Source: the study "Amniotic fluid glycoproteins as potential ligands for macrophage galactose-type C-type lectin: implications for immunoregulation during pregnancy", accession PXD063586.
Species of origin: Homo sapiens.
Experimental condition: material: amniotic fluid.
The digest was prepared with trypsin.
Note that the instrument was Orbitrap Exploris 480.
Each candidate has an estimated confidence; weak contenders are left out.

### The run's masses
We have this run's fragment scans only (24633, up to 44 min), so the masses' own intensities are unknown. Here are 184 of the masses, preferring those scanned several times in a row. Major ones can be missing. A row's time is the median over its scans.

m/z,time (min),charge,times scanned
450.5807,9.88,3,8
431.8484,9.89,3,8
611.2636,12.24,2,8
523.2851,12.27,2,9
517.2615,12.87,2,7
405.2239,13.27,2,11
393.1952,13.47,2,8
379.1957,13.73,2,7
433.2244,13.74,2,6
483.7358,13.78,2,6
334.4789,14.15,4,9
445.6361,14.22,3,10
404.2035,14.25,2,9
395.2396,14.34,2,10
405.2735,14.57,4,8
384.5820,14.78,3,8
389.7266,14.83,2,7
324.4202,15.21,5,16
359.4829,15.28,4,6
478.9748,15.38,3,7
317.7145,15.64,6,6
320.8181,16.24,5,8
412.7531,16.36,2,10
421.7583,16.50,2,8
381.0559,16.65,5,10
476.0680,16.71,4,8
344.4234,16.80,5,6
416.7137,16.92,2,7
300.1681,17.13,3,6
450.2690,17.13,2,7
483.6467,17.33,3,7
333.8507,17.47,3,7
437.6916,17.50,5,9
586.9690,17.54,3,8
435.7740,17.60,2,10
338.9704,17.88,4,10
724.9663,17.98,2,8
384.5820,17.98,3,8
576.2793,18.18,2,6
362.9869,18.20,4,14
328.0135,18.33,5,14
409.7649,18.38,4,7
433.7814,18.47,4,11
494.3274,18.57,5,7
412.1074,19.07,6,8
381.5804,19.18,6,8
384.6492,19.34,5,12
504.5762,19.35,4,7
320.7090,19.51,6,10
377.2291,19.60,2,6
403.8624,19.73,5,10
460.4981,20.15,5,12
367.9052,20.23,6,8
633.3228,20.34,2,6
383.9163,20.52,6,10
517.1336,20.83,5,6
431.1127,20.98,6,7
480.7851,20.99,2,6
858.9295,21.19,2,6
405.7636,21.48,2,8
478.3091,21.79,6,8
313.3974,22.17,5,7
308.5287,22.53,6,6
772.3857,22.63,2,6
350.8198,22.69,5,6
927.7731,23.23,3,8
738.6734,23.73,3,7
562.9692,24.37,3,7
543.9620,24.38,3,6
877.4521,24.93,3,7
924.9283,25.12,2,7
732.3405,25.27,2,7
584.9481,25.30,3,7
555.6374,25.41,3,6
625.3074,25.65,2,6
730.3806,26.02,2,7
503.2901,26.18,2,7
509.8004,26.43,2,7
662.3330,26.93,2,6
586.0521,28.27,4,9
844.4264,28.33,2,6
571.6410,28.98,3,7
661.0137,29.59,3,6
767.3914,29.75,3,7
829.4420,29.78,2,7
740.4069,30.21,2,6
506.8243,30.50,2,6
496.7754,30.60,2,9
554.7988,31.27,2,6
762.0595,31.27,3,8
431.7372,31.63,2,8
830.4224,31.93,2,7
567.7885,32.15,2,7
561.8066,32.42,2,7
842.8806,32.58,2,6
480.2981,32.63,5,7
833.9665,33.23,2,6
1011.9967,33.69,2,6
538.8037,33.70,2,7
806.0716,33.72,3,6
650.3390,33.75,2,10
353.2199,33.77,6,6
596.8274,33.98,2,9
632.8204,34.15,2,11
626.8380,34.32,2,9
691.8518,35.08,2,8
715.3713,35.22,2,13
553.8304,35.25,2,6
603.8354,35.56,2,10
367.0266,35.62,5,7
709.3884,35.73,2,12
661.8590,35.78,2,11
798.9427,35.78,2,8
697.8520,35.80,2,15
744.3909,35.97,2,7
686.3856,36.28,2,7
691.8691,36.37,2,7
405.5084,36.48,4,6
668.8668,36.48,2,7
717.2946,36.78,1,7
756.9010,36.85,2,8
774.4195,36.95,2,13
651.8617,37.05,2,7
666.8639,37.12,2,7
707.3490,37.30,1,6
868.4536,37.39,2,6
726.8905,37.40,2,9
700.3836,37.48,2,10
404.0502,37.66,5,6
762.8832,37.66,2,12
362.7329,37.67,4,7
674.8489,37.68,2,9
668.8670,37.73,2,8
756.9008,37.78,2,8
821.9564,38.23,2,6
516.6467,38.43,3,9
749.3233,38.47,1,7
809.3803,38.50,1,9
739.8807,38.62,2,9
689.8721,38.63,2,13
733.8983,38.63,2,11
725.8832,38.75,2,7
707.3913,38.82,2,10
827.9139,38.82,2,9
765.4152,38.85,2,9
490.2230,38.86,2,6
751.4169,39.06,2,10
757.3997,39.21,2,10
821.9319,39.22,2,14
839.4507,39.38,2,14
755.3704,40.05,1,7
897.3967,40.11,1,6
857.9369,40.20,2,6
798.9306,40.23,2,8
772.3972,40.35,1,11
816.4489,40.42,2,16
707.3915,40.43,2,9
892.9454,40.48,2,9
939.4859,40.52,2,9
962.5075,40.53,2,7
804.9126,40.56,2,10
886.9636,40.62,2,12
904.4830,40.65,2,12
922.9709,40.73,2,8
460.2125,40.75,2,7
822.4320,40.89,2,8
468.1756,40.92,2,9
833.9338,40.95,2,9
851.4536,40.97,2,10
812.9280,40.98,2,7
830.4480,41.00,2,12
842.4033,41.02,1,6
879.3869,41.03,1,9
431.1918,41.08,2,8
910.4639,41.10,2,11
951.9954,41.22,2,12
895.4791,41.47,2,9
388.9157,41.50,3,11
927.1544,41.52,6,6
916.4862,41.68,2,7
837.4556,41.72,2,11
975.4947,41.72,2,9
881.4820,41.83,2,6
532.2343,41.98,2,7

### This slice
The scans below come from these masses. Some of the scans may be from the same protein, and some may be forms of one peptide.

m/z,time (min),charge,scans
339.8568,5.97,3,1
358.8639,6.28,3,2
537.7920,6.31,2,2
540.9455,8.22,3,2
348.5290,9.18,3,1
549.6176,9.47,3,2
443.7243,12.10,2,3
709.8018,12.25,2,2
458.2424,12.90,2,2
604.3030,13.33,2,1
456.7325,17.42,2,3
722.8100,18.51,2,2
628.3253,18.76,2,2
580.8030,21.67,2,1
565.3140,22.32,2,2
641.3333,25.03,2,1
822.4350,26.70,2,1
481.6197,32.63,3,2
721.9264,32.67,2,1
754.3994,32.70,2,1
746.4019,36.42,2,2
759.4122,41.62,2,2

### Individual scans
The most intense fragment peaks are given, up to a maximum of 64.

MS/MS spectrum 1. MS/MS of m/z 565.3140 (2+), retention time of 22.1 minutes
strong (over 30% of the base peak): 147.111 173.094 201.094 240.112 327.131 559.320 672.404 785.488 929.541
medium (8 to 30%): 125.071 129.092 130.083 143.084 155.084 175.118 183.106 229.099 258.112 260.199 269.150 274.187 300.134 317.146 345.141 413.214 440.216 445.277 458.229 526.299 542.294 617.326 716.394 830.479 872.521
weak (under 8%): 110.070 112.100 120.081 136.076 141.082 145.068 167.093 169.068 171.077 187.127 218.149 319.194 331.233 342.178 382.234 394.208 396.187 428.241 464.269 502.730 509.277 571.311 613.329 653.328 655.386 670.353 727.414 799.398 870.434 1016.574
Marked peaks:
- y1, 147.11
- y2, 260.20
- y3, 331.23
- y4, 445.28
- y5, 559.32
- y6, 672.40
- y7, 785.49
- y8, 872.52
- y9, 929.54
- y10, 1016.57
- b3, 258.11
- b4, 345.14
- b5, 458.23
- b6, 571.31
- b8, 799.40
- b9, 870.43
- y5-NH3, 542.29
- y6-NH3, 655.39
- b4-H2O, 327.13
- b5-H2O, 440.22
- a2, 173.09
- a4, 317.15
- int. LNN, 342.18
- int. LNNA, 413.21
Candidate peptides:
  (+26.02)-SSGSLLNNAIK | 90%

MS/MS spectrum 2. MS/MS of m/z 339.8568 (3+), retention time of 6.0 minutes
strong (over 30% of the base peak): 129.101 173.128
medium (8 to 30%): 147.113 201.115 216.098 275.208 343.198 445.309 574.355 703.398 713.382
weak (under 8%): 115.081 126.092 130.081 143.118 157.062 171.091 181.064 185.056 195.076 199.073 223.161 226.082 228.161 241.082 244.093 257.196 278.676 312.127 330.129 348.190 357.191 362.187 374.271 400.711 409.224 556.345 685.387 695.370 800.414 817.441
Marked peaks:
- y1, 147.11
- y2, 275.21
- y4, 445.31
- y4^2, 223.16
- y5, 574.36
- y6, 703.40
- y7, 817.44
- y7^2, 409.22
- y1-H2O, 129.10
- y2-H2O, 257.20
- y5-H2O, 556.35
- y5-H2O^2, 278.68
- y6-H2O, 685.39
- y6-H2O^2, 343.20
- y7-NH3, 800.41
- y7-NH3^2, 400.71
- a2, 173.13
- int. NE-CO, 216.10
- int. NE-H2O, 226.08
- int. NE, 244.09
- int. EEA, 330.13
Candidate peptides:
  SLNEEAVKK | 99%

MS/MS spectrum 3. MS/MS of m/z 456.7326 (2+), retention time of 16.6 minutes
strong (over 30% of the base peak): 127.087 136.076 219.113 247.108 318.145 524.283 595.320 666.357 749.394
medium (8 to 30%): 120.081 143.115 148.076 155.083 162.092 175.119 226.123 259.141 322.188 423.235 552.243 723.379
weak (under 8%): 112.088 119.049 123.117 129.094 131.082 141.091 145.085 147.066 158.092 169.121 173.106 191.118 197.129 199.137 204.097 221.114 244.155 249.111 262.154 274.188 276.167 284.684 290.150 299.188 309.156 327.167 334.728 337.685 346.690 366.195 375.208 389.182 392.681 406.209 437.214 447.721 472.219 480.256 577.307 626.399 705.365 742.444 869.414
Marked peaks:
- y1, 175.12
- y2, 276.17
- y3, 423.24
- y4, 524.28
- y5, 595.32
- y6, 666.36
- y7, 723.38
- b2, 247.11
- b3, 318.15
- b4, 389.18
- y1-NH3, 158.09
- y2-NH3, 259.14
- y3-NH3, 406.21
- y5-H2O, 577.31
- y7-H2O, 705.37
- b5-H2O, 472.22
- a1, 162.09
- a2, 219.11
- a3, 290.15
- Imm-R-NH3, 112.09
- Imm-F, 120.08
- Imm-Y, 136.08
Candidate peptides:
  (+26.02)-YGAATFTR | 85%

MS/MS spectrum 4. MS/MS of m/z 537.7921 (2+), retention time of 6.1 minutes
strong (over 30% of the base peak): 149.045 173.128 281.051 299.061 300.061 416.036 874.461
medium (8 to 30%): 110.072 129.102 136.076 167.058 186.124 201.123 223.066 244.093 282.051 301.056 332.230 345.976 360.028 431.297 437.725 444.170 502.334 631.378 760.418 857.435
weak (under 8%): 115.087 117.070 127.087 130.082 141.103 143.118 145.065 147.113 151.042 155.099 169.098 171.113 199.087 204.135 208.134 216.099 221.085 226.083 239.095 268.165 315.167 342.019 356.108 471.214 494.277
Against scan 2, this peptide measures about 57.02 Da heavier. Shared peaks include that scan's y1. Shifted by that mass: scan 2's y2 to 332.23, y4 to 502.33, y5 to 631.38, y6 to 760.42, y7 to 874.46.
Marked peaks:
- y1, 147.11
- y2, 332.23
- y3, 431.30
- y4, 502.33
- y5, 631.38
- y6, 760.42
- y7, 874.46
- y8^2, 494.28
- b2, 201.12
- b3, 315.17
- y1-H2O, 129.10
- y7-NH3, 857.44
- a2, 173.13
- int. NEEA, 444.17
Candidate peptides:
  SLNEEAVK(+57.02)K | 75%

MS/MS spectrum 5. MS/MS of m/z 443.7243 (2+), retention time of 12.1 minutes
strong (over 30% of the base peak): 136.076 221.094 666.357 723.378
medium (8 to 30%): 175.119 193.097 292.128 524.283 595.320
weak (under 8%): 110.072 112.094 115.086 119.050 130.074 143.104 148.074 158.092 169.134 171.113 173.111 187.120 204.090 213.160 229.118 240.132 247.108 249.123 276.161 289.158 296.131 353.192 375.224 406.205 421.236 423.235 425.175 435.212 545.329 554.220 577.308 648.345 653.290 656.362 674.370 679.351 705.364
Relative to scan 3, this peptide measures about 26.02 Da lighter. Shared peaks include scan 3's y1, y3, y4, y5, y6 and y7. Moved by the same mass: scan 3's b2 to 221.09, b3 to 292.13.
Marked peaks:
- y1, 175.12
- y3, 423.24
- y4, 524.28
- y5, 595.32
- y6, 666.36
- y7, 723.38
- b2, 221.09
- b3, 292.13
- y1-NH3, 158.09
- y3-NH3, 406.21
- y5-H2O, 577.31
- y5-H2O^2, 289.16
- y6-H2O, 648.35
- y7-H2O, 705.36
- y7-H2O^2, 353.19
- a2, 193.10
- p-NH3^2, 435.21
- int. TF, 249.12
- Imm-Y, 136.08
Candidate peptides:
  YGAATFTR | 99%

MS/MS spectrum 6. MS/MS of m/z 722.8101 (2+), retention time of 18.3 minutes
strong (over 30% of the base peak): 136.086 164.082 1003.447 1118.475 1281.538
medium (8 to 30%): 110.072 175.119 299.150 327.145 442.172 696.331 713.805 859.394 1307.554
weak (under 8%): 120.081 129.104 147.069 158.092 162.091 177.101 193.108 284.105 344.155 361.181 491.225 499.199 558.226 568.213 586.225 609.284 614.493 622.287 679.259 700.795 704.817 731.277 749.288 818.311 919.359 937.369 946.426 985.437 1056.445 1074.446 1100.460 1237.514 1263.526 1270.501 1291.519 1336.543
Marked peaks:
- y1, 175.12
- y3, 361.18
- y6, 696.33
- y7, 859.39
- y8, 946.43
- y9, 1003.45
- y10, 1118.48
- y11, 1281.54
- b1, 164.08
- b2, 327.15
- b3, 442.17
- b4, 499.20
- b5, 586.23
- b6, 749.29
- b8, 937.37
- b11, 1270.50
- y1-NH3, 158.09
- y3-NH3, 344.16
- y4-NH3, 491.23
- y9-H2O, 985.44
- y10-H2O, 1100.46
- y11-H2O, 1263.53
- b5-H2O, 568.21
- b6-H2O, 731.28
- b7-H2O, 818.31
- b8-H2O, 919.36
- a1, 136.09
- a2, 299.15
- p-H2O^2, 713.81
- Imm-H, 110.07
- Imm-F, 120.08
Candidate peptides:
  (+26.02)-HYDGSYSTFGER | 85%

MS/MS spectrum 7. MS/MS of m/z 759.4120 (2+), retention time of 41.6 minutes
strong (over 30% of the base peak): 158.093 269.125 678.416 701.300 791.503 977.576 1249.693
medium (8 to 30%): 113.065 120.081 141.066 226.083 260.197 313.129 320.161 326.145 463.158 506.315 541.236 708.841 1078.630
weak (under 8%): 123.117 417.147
Marked peaks:
- y2, 260.20
- y6, 678.42
- y7, 791.50
- y8, 977.58
- y9, 1078.63
- y11, 1249.69
- b1, 141.07
- b2, 269.13
- b3, 326.15
- b5, 541.24
- int. TAF, 320.16
- Imm-F, 120.08
Candidate peptides:
  (+26.02)-NQGNTWLTAFVLK | 90%

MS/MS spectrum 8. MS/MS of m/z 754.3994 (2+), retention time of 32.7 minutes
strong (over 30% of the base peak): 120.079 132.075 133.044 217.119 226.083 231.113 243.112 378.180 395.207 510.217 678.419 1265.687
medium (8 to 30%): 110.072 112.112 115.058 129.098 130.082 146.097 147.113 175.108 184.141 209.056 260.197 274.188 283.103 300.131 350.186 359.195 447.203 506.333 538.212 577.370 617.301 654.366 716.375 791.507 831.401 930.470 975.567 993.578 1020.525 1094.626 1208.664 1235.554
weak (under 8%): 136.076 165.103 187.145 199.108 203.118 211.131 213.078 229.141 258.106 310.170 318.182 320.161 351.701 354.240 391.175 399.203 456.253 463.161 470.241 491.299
Against scan 7, the neutral mass is about 10.03 Da lighter. Shared peaks include scan 7's y2, y6 and y7.
Marked peaks:
- y1, 147.11
- y2, 260.20
- y4, 506.33
- y5, 577.37
- y6, 678.42
- y7, 791.51
- y8, 993.58
- y9, 1094.63
- y10, 1208.66
- y11, 1265.69
- b2, 243.11
- b3, 300.13
- y8-H2O, 975.57
- b2-NH3, 226.08
- b3-NH3, 283.10
- int. AFV, 318.18
- int. TAF, 320.16
- Imm-F, 120.08
Candidate peptides:
  NQGNTW(+15.99)LTAFVLK | 90%

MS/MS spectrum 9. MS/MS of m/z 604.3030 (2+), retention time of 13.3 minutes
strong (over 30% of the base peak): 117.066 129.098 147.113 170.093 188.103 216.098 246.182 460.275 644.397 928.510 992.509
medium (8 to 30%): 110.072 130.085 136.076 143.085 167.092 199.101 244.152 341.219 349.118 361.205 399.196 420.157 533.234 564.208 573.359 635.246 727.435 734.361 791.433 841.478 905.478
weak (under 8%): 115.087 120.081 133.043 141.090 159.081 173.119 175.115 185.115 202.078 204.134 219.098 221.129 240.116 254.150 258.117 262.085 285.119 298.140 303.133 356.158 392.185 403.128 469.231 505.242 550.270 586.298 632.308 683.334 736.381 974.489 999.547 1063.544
Marked peaks:
- y1, 147.11
- y2, 246.18
- y3, 361.21
- y4, 460.28
- y5, 573.36
- y6, 644.40
- y7, 791.43
- y8, 905.48
- y9, 992.51
- y10, 1063.54
- b2, 216.10
- b3, 303.13
- b5, 564.21
- b6, 635.25
- y1-NH3, 130.09
- y7-CH4SO, 727.44
- y8-CH4SO, 841.48
- y9-CH4SO, 928.51
- y9-H2O, 974.49
- y10-CH4SO, 999.55
- b3-H2O, 285.12
- a1, 117.07
- a2, 188.10
- int. NM(+15.99), 262.09
- int. SNM(+15.99), 349.12
- int. ASNM(+15.99), 420.16
Candidate peptides:
  (+57.02)-SASNM(+15.99)AIVDVK | 80%

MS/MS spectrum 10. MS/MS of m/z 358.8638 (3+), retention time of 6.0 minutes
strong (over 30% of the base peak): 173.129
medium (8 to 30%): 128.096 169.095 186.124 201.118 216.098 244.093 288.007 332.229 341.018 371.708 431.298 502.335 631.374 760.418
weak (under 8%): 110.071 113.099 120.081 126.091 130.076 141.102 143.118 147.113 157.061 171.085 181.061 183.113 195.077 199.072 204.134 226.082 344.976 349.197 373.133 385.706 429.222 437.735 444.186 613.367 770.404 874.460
Against scan 2, the neutral mass is about 57.02 Da heavier. Recurring here: that scan's y1. Shifted by that mass: scan 2's y2 to 332.23, y4 to 502.34, y5 to 631.37, y6 to 760.42, y7 to 874.46.
Marked peaks:
- y1, 147.11
- y2, 332.23
- y3, 431.30
- y4, 502.34
- y5, 631.37
- y6, 760.42
- y7, 874.46
- y7^2, 437.74
- y5-H2O, 613.37
- y6-H2O^2, 371.71
- y7-NH3^2, 429.22
- b2-H2O, 183.11
- a2, 173.13
- int. NE-CO, 216.10
- int. NE-H2O, 226.08
- int. NE, 244.09
- int. NEE, 373.13
Candidate peptides:
  SLNEEAVK(+57.02)K | 60%
  SLNEEAVKK(+57.02) | 15%

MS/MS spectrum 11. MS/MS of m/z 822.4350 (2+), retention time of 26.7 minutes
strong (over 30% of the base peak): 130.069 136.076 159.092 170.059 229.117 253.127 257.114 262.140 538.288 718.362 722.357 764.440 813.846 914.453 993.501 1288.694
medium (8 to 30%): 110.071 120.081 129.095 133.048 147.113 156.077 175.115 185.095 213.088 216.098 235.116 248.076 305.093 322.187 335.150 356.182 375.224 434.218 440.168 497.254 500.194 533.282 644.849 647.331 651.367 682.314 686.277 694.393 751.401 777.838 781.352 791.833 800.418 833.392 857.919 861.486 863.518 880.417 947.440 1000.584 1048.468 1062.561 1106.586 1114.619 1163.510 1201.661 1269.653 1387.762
Marked peaks:
- y1, 147.11
- y2, 262.14
- y3, 375.22
- y4, 538.29
- y5, 651.37
- y7, 863.52
- y8, 1000.58
- y9, 1114.62
- y10, 1201.66
- y11, 1288.69
- y11^2, 644.85
- y12, 1387.76
- b2, 257.11
- b3, 356.18
- b7, 781.35
- b8, 880.42
- b9, 993.50
- b9^2, 497.25
- b10, 1106.59
- b11, 1269.65
- a2, 229.12
- Imm-H, 110.07
- Imm-Y, 136.08
Candidate peptides:
  (+26.02)-TEVSSNHVLIYLDK | 65%

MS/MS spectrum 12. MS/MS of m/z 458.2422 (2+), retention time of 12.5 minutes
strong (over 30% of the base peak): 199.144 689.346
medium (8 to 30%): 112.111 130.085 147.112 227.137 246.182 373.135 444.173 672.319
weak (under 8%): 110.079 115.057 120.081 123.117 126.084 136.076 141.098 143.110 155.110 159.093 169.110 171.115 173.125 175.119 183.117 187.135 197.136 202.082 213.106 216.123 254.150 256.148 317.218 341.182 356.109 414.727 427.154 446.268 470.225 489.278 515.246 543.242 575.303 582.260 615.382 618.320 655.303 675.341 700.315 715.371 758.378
Marked peaks:
- y1, 147.11
- y2, 246.18
- y3, 317.22
- y5, 575.30
- y6, 689.35
- b2, 227.14
- b3, 341.18
- b4, 470.23
- y1-NH3, 130.09
- y6-NH3, 672.32
- a2, 199.14
- int. NEE, 373.14
- int. NEEA, 444.17
Candidate peptides:
  (+26.02)-SLNEEAVK | 70%

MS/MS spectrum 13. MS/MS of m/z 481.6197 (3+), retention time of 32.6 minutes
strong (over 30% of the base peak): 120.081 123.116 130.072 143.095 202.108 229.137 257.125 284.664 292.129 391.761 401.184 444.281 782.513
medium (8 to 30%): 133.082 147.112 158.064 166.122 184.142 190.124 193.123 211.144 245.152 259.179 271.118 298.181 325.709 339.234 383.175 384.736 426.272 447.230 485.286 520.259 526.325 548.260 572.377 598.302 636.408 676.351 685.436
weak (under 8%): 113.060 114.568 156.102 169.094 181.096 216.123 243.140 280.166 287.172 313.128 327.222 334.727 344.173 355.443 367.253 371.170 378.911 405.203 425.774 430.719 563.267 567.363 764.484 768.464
Marked peaks:
- y1, 147.11
- y4, 444.28
- y5, 572.38
- y7, 782.51
- y7^2, 391.76
- b1, 158.06
- b4, 401.18
- b5, 548.26
- y4-H2O, 426.27
- b4-H2O, 383.18
- a2, 229.14
- a5, 520.26
- int. SGF, 292.13
- int. PLKPTV, 636.41
- Imm-F, 120.08
Candidate peptides:
  (+26.02)-MVSGFIPLKPTVK | 90%

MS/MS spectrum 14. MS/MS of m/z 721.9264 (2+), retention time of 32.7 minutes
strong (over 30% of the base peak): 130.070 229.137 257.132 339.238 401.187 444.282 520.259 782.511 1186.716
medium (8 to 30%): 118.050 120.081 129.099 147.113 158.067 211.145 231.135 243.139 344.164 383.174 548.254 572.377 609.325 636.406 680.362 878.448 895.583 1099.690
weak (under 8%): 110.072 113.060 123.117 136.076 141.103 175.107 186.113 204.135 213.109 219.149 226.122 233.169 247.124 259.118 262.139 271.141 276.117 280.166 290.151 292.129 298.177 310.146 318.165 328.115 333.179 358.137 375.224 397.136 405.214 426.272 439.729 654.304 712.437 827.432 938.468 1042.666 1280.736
Same neutral mass as scan 13, in a different charge state and at about the same time. Recurring here: that scan's b4, b5, y1, y4, y5 and y7.
Marked peaks:
- y1, 147.11
- y4, 444.28
- y5, 572.38
- y7, 782.51
- y9, 1042.67
- y10, 1099.69
- y11, 1186.72
- b2, 257.13
- b3, 344.16
- b4, 401.19
- b5, 548.25
- y4-H2O, 426.27
- b4-H2O, 383.17
- a1, 130.07
- a2, 229.14
- a5, 520.26
- int. IP, 211.15
- int. PTV-H2O, 280.17
- int. SGF, 292.13
- int. PTV, 298.18
- int. PLK, 339.24
- int. SGFI, 405.21
- int. PLKPTV, 636.41
- Imm-F, 120.08
Candidate peptides:
  (+26.02)-MVSGFIPLKPTVK | 85%

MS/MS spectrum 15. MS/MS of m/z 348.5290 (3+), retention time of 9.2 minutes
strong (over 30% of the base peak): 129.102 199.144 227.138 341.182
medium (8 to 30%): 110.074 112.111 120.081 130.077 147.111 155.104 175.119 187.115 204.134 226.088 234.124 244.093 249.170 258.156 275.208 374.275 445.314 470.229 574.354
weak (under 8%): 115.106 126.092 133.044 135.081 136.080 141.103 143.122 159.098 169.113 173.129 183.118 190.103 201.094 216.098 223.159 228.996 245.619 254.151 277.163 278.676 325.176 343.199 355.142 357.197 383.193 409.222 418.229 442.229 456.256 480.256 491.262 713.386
Against scan 2, the neutral mass is about 26.02 Da heavier. Shared peaks include that scan's y1, y2, y4, y4^2, y5 and y7^2.
Marked peaks:
- y1, 147.11
- y2, 275.21
- y3, 374.28
- y4, 445.31
- y4^2, 223.16
- y5, 574.35
- y7^2, 409.22
- b2, 227.14
- b3, 341.18
- b4, 470.23
- y1-H2O, 129.10
- y5-H2O^2, 278.68
- y6-H2O^2, 343.20
- a2, 199.14
- a4, 442.23
- int. NE-CO, 216.10
- int. NE, 244.09
Candidate peptides:
  (+26.02)-SLNEEAVKK | 85%

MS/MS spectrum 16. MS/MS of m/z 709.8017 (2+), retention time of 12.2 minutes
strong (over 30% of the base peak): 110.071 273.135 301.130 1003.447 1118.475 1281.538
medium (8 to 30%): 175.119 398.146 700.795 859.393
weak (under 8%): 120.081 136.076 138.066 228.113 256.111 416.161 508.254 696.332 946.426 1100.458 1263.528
Against scan 6, this peptide measures about 26.02 Da lighter. The peaks in common include scan 6's y1, y6, y7, y8, y9, y10 and y11. Moved by the same mass: that scan's b2 to 301.13, b3 to 416.16.
Marked peaks:
- y1, 175.12
- y4, 508.25
- y6, 696.33
- y7, 859.39
- y8, 946.43
- y9, 1003.45
- y10, 1118.48
- y11, 1281.54
- b2, 301.13
- b3, 416.16
- y10-H2O, 1100.46
- y11-H2O, 1263.53
- b3-H2O, 398.15
- a2, 273.14
- p-H2O^2, 700.80
- Imm-H, 110.07
- Imm-F, 120.08
- Imm-Y, 136.08
Candidate peptides:
  HYDGSYSTFGER | 99%

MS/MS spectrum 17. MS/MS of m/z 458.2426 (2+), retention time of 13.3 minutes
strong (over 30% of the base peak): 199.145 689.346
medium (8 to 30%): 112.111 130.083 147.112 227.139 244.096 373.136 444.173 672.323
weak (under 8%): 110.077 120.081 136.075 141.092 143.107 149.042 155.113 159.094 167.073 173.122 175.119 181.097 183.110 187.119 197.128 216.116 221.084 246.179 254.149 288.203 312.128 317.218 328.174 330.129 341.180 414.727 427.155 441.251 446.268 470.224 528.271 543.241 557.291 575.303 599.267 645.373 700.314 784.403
Against scan 15, the neutral mass is about 128.09 Da lighter. The peaks in common include that scan's b2, b3, b4 and y1. Shifted by that mass: that scan's y3 to 246.18 (y2 here), y4 to 317.22 (y3 here).
Marked peaks:
- y1, 147.11
- y2, 246.18
- y3, 317.22
- y5, 575.30
- y6, 689.35
- b2, 227.14
- b3, 341.18
- b4, 470.22
- b5, 599.27
- y5-H2O, 557.29
- y6-NH3, 672.32
- a2, 199.15
- int. EEA, 330.13
- int. NEE, 373.14
- int. NEEA, 444.17
Candidate peptides:
  (+26.02)-SLNEEAVK | 70%

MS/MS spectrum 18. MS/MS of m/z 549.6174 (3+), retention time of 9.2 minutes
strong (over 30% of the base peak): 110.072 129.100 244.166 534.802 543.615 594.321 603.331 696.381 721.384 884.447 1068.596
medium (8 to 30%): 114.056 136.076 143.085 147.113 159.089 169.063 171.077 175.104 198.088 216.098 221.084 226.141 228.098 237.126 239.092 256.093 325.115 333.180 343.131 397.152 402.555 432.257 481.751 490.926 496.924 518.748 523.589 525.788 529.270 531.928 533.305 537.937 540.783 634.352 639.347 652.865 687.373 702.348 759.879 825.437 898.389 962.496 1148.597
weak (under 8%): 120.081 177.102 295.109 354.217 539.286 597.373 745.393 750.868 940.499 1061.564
Marked peaks:
- y1, 147.11
- y2, 244.17
- y5, 597.37
- y8, 1068.60
- y8^2, 534.80
- y9^2, 603.33
- y10^2, 652.87
- y11^2, 696.38
- b2, 256.09
- b11^2, 702.35
- b12^2, 750.87
- y9-H2O^2, 594.32
- y11-H2O^2, 687.37
- b3-H2O, 325.12
- a1, 114.06
- a2, 228.10
- p-H2O^3, 543.62
- int. PQK, 354.22
- Imm-H, 110.07
Candidate peptides:
  (+26.02)-DNSVHWERPQKPK | 85%

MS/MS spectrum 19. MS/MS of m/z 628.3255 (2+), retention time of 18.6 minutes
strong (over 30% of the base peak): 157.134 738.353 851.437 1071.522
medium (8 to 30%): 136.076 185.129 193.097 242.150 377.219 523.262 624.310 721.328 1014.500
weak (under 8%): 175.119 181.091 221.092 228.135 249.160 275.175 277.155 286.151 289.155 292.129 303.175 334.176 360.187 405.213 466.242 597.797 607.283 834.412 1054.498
Marked peaks:
- y1, 175.12
- y2, 303.18
- y3, 466.24
- y4, 523.26
- y5, 624.31
- y6, 738.35
- y7, 851.44
- y8, 1014.50
- y9, 1071.52
- b2, 185.13
- b3, 242.15
- b4, 405.21
- y2-NH3, 286.15
- y5-NH3, 607.28
- y6-NH3, 721.33
- y7-NH3, 834.41
- y9-NH3, 1054.50
- a2, 157.13
- a4, 377.22
- int. GY-CO, 193.10
- int. GY, 221.09
- int. LN, 228.14
- int. YL-CO, 249.16
- int. YL, 277.16
- int. YQ, 292.13
- int. IGY, 334.18
- Imm-Y, 136.08
Candidate peptides:
  AIGYLNTGYQR | 99%

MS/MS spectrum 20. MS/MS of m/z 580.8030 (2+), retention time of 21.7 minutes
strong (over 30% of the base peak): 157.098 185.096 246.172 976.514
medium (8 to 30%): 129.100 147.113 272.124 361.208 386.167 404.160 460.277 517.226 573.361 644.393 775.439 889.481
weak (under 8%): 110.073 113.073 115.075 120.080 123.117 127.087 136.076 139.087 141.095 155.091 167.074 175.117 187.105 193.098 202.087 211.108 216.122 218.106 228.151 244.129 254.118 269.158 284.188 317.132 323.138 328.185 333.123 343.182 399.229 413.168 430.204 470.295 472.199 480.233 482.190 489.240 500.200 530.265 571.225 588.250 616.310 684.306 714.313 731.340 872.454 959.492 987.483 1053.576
Marked peaks:
- y1, 147.11
- y3, 361.21
- y4, 460.28
- y5, 573.36
- y6, 644.39
- y7, 775.44
- y8, 889.48
- y9, 976.51
- b3, 272.12
- b4, 386.17
- b6, 588.25
- y8-NH3, 872.45
- y9-NH3, 959.49
- b6-NH3, 571.23
- b7-NH3, 684.31
- a2, 157.10
- a3, 244.13
- int. IVD, 328.19
- int. SNM, 333.12
- int. ASNM, 404.16
Candidate peptides:
  (+26.02)-SASNMAIVDVK | 75%

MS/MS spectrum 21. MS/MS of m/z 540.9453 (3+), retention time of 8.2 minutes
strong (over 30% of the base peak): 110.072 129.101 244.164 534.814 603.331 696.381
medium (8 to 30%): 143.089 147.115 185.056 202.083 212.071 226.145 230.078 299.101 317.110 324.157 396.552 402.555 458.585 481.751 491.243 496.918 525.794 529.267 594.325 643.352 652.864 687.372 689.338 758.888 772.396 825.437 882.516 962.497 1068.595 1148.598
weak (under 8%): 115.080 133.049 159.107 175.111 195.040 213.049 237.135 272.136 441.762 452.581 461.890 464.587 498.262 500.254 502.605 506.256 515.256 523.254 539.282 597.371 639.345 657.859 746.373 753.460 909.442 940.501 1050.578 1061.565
Relative to scan 18, the neutral mass is about 26.02 Da lighter. Recurring here: that scan's y1, y2, y5, y8, y9^2, y10^2 and y11^2. Moved by the same mass, divided by the ion's charge: that scan's b2 to 230.08, b11^2 to 689.34.
Marked peaks:
- y1, 147.12
- y2, 244.16
- y5, 597.37
- y7, 882.52
- y7^2, 441.76
- y8, 1068.60
- y9^2, 603.33
- y10^2, 652.86
- y11^2, 696.38
- y11^3, 464.59
- y12^3, 502.61
- b2, 230.08
- b3, 317.11
- b11^2, 689.34
- y1-H2O, 129.10
- y8-H2O, 1050.58
- y8-H2O^2, 525.79
- y9-H2O^2, 594.33
- y11-H2O^2, 687.37
- b2-NH3, 213.05
- b3-H2O, 299.10
- a2, 202.08
- int. VH, 237.14
- Imm-H, 110.07
Candidate peptides:
  DNSVHWERPQKPK | 99%

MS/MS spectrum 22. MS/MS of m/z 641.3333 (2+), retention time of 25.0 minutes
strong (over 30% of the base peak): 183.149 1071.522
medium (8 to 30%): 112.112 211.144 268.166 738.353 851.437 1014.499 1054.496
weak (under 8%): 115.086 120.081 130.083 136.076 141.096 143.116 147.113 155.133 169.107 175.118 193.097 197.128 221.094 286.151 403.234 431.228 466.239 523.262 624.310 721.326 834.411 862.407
Against scan 19, the neutral mass is about 26.02 Da heavier. Recurring here: scan 19's y1, y3, y4, y5, y6, y7, y8 and y9. Moved by the same mass: that scan's b2 to 211.14, b3 to 268.17, b4 to 431.23.
Marked peaks:
- y1, 175.12
- y3, 466.24
- y4, 523.26
- y5, 624.31
- y6, 738.35
- y7, 851.44
- y8, 1014.50
- y9, 1071.52
- b2, 211.14
- b3, 268.17
- b4, 431.23
- y2-NH3, 286.15
- y6-NH3, 721.33
- y7-NH3, 834.41
- y9-NH3, 1054.50
- a2, 183.15
- a4, 403.23
- int. GY-CO, 193.10
- int. GY, 221.09
- Imm-Y, 136.08
Candidate peptides:
  (+26.02)-AIGYLNTGYQR | 70%

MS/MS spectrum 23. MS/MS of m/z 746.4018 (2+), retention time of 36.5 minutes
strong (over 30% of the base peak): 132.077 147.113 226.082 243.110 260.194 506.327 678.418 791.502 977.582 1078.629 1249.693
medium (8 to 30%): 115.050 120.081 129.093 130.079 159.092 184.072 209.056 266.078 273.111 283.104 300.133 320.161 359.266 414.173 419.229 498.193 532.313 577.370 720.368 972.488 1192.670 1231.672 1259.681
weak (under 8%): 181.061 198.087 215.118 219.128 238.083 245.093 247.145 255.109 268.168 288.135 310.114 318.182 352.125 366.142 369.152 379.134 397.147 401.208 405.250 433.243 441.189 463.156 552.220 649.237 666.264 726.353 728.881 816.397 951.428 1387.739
Relative to scan 8, the neutral mass is about 16.00 Da lighter. The peaks in common include scan 8's b2, b3, y1, y2, y5, y6 and y7. Moved by the same mass: that scan's y8 to 977.58, y9 to 1078.63, y10 to 1192.67, y11 to 1249.69.
Marked peaks:
- y1, 147.11
- y2, 260.19
- y3, 359.27
- y5, 577.37
- y6, 678.42
- y7, 791.50
- y8, 977.58
- y9, 1078.63
- y10, 1192.67
- y11, 1249.69
- b2, 243.11
- b3, 300.13
- b4, 414.17
- y11-H2O, 1231.67
- b2-NH3, 226.08
- b3-NH3, 283.10
- b4-NH3, 397.15
- b5-NH3, 498.19
- int. FV, 247.15
- int. TW, 288.14
- int. AFV, 318.18
- int. TAF, 320.16
- int. TAFV, 419.23
- int. LTAF, 433.24
- Imm-F, 120.08
- Imm-W, 159.09
Candidate peptides:
  NQGNTWLTAFVLK | 99%

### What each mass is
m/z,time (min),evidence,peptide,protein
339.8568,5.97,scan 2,SLNEEAVKK,A2M
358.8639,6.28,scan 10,SLNEEAVK(+57.02)K (uncertain),"A2M, if the peptide is right"
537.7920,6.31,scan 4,SLNEEAVK(+57.02)K (uncertain),"A2M, if the peptide is right"
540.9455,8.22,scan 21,DNSVHWERPQKPK,A2M
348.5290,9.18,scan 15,(+26.02)-SLNEEAVKK,A2M
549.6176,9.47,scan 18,(+26.02)-DNSVHWERPQKPK,A2M
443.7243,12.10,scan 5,YGAATFTR,A2M (or a close relative)
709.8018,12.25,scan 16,HYDGSYSTFGER,A2M
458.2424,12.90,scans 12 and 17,(+26.02)-SLNEEAVK (uncertain),"A2M, if the peptide is right"
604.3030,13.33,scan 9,(+57.02)-SASNM(+15.99)AIVDVK (uncertain),"A2M, if the peptide is right"
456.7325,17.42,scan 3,(+26.02)-YGAATFTR,A2M (or a close relative)
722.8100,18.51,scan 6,(+26.02)-HYDGSYSTFGER,A2M
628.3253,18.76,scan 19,AIGYLNTGYQR,A2M
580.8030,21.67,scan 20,(+26.02)-SASNMAIVDVK (uncertain),"A2M, if the peptide is right"
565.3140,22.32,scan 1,(+26.02)-SSGSLLNNAIK,A2M (or a close relative)
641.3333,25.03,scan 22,(+26.02)-AIGYLNTGYQR (uncertain),"A2M, if the peptide is right"
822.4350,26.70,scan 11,(+26.02)-TEVSSNHVLIYLDK (uncertain),"A2M, if the peptide is right"
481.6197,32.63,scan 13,(+26.02)-MVSGFIPLKPTVK,A2M (or a close relative)
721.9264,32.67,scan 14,(+26.02)-MVSGFIPLKPTVK,A2M (or a close relative)
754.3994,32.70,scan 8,NQGNTW(+15.99)LTAFVLK,A2M (or a close relative)
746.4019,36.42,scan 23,NQGNTWLTAFVLK,A2M (or a close relative)
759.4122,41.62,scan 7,(+26.02)-NQGNTWLTAFVLK,A2M (or a close relative)

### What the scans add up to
- Scans 1, 2, 3, 5, 6, 7, 8, 13, 14, 15, 16, 18, 19, 21 and 23: 8 peptides of Alpha-2-macroglobulin (A2M, P01023). These scans cover residues 1004-1014, 1020-1031, 1035-1047, 1082-1092, 1169-1190, 1264-1271 and 1385-1397 of its 1474 residues. 4 of the peptides could also come from a close relative. Scans 4, 9, 10, 11, 12, 17, 20 and 22 may belong here too.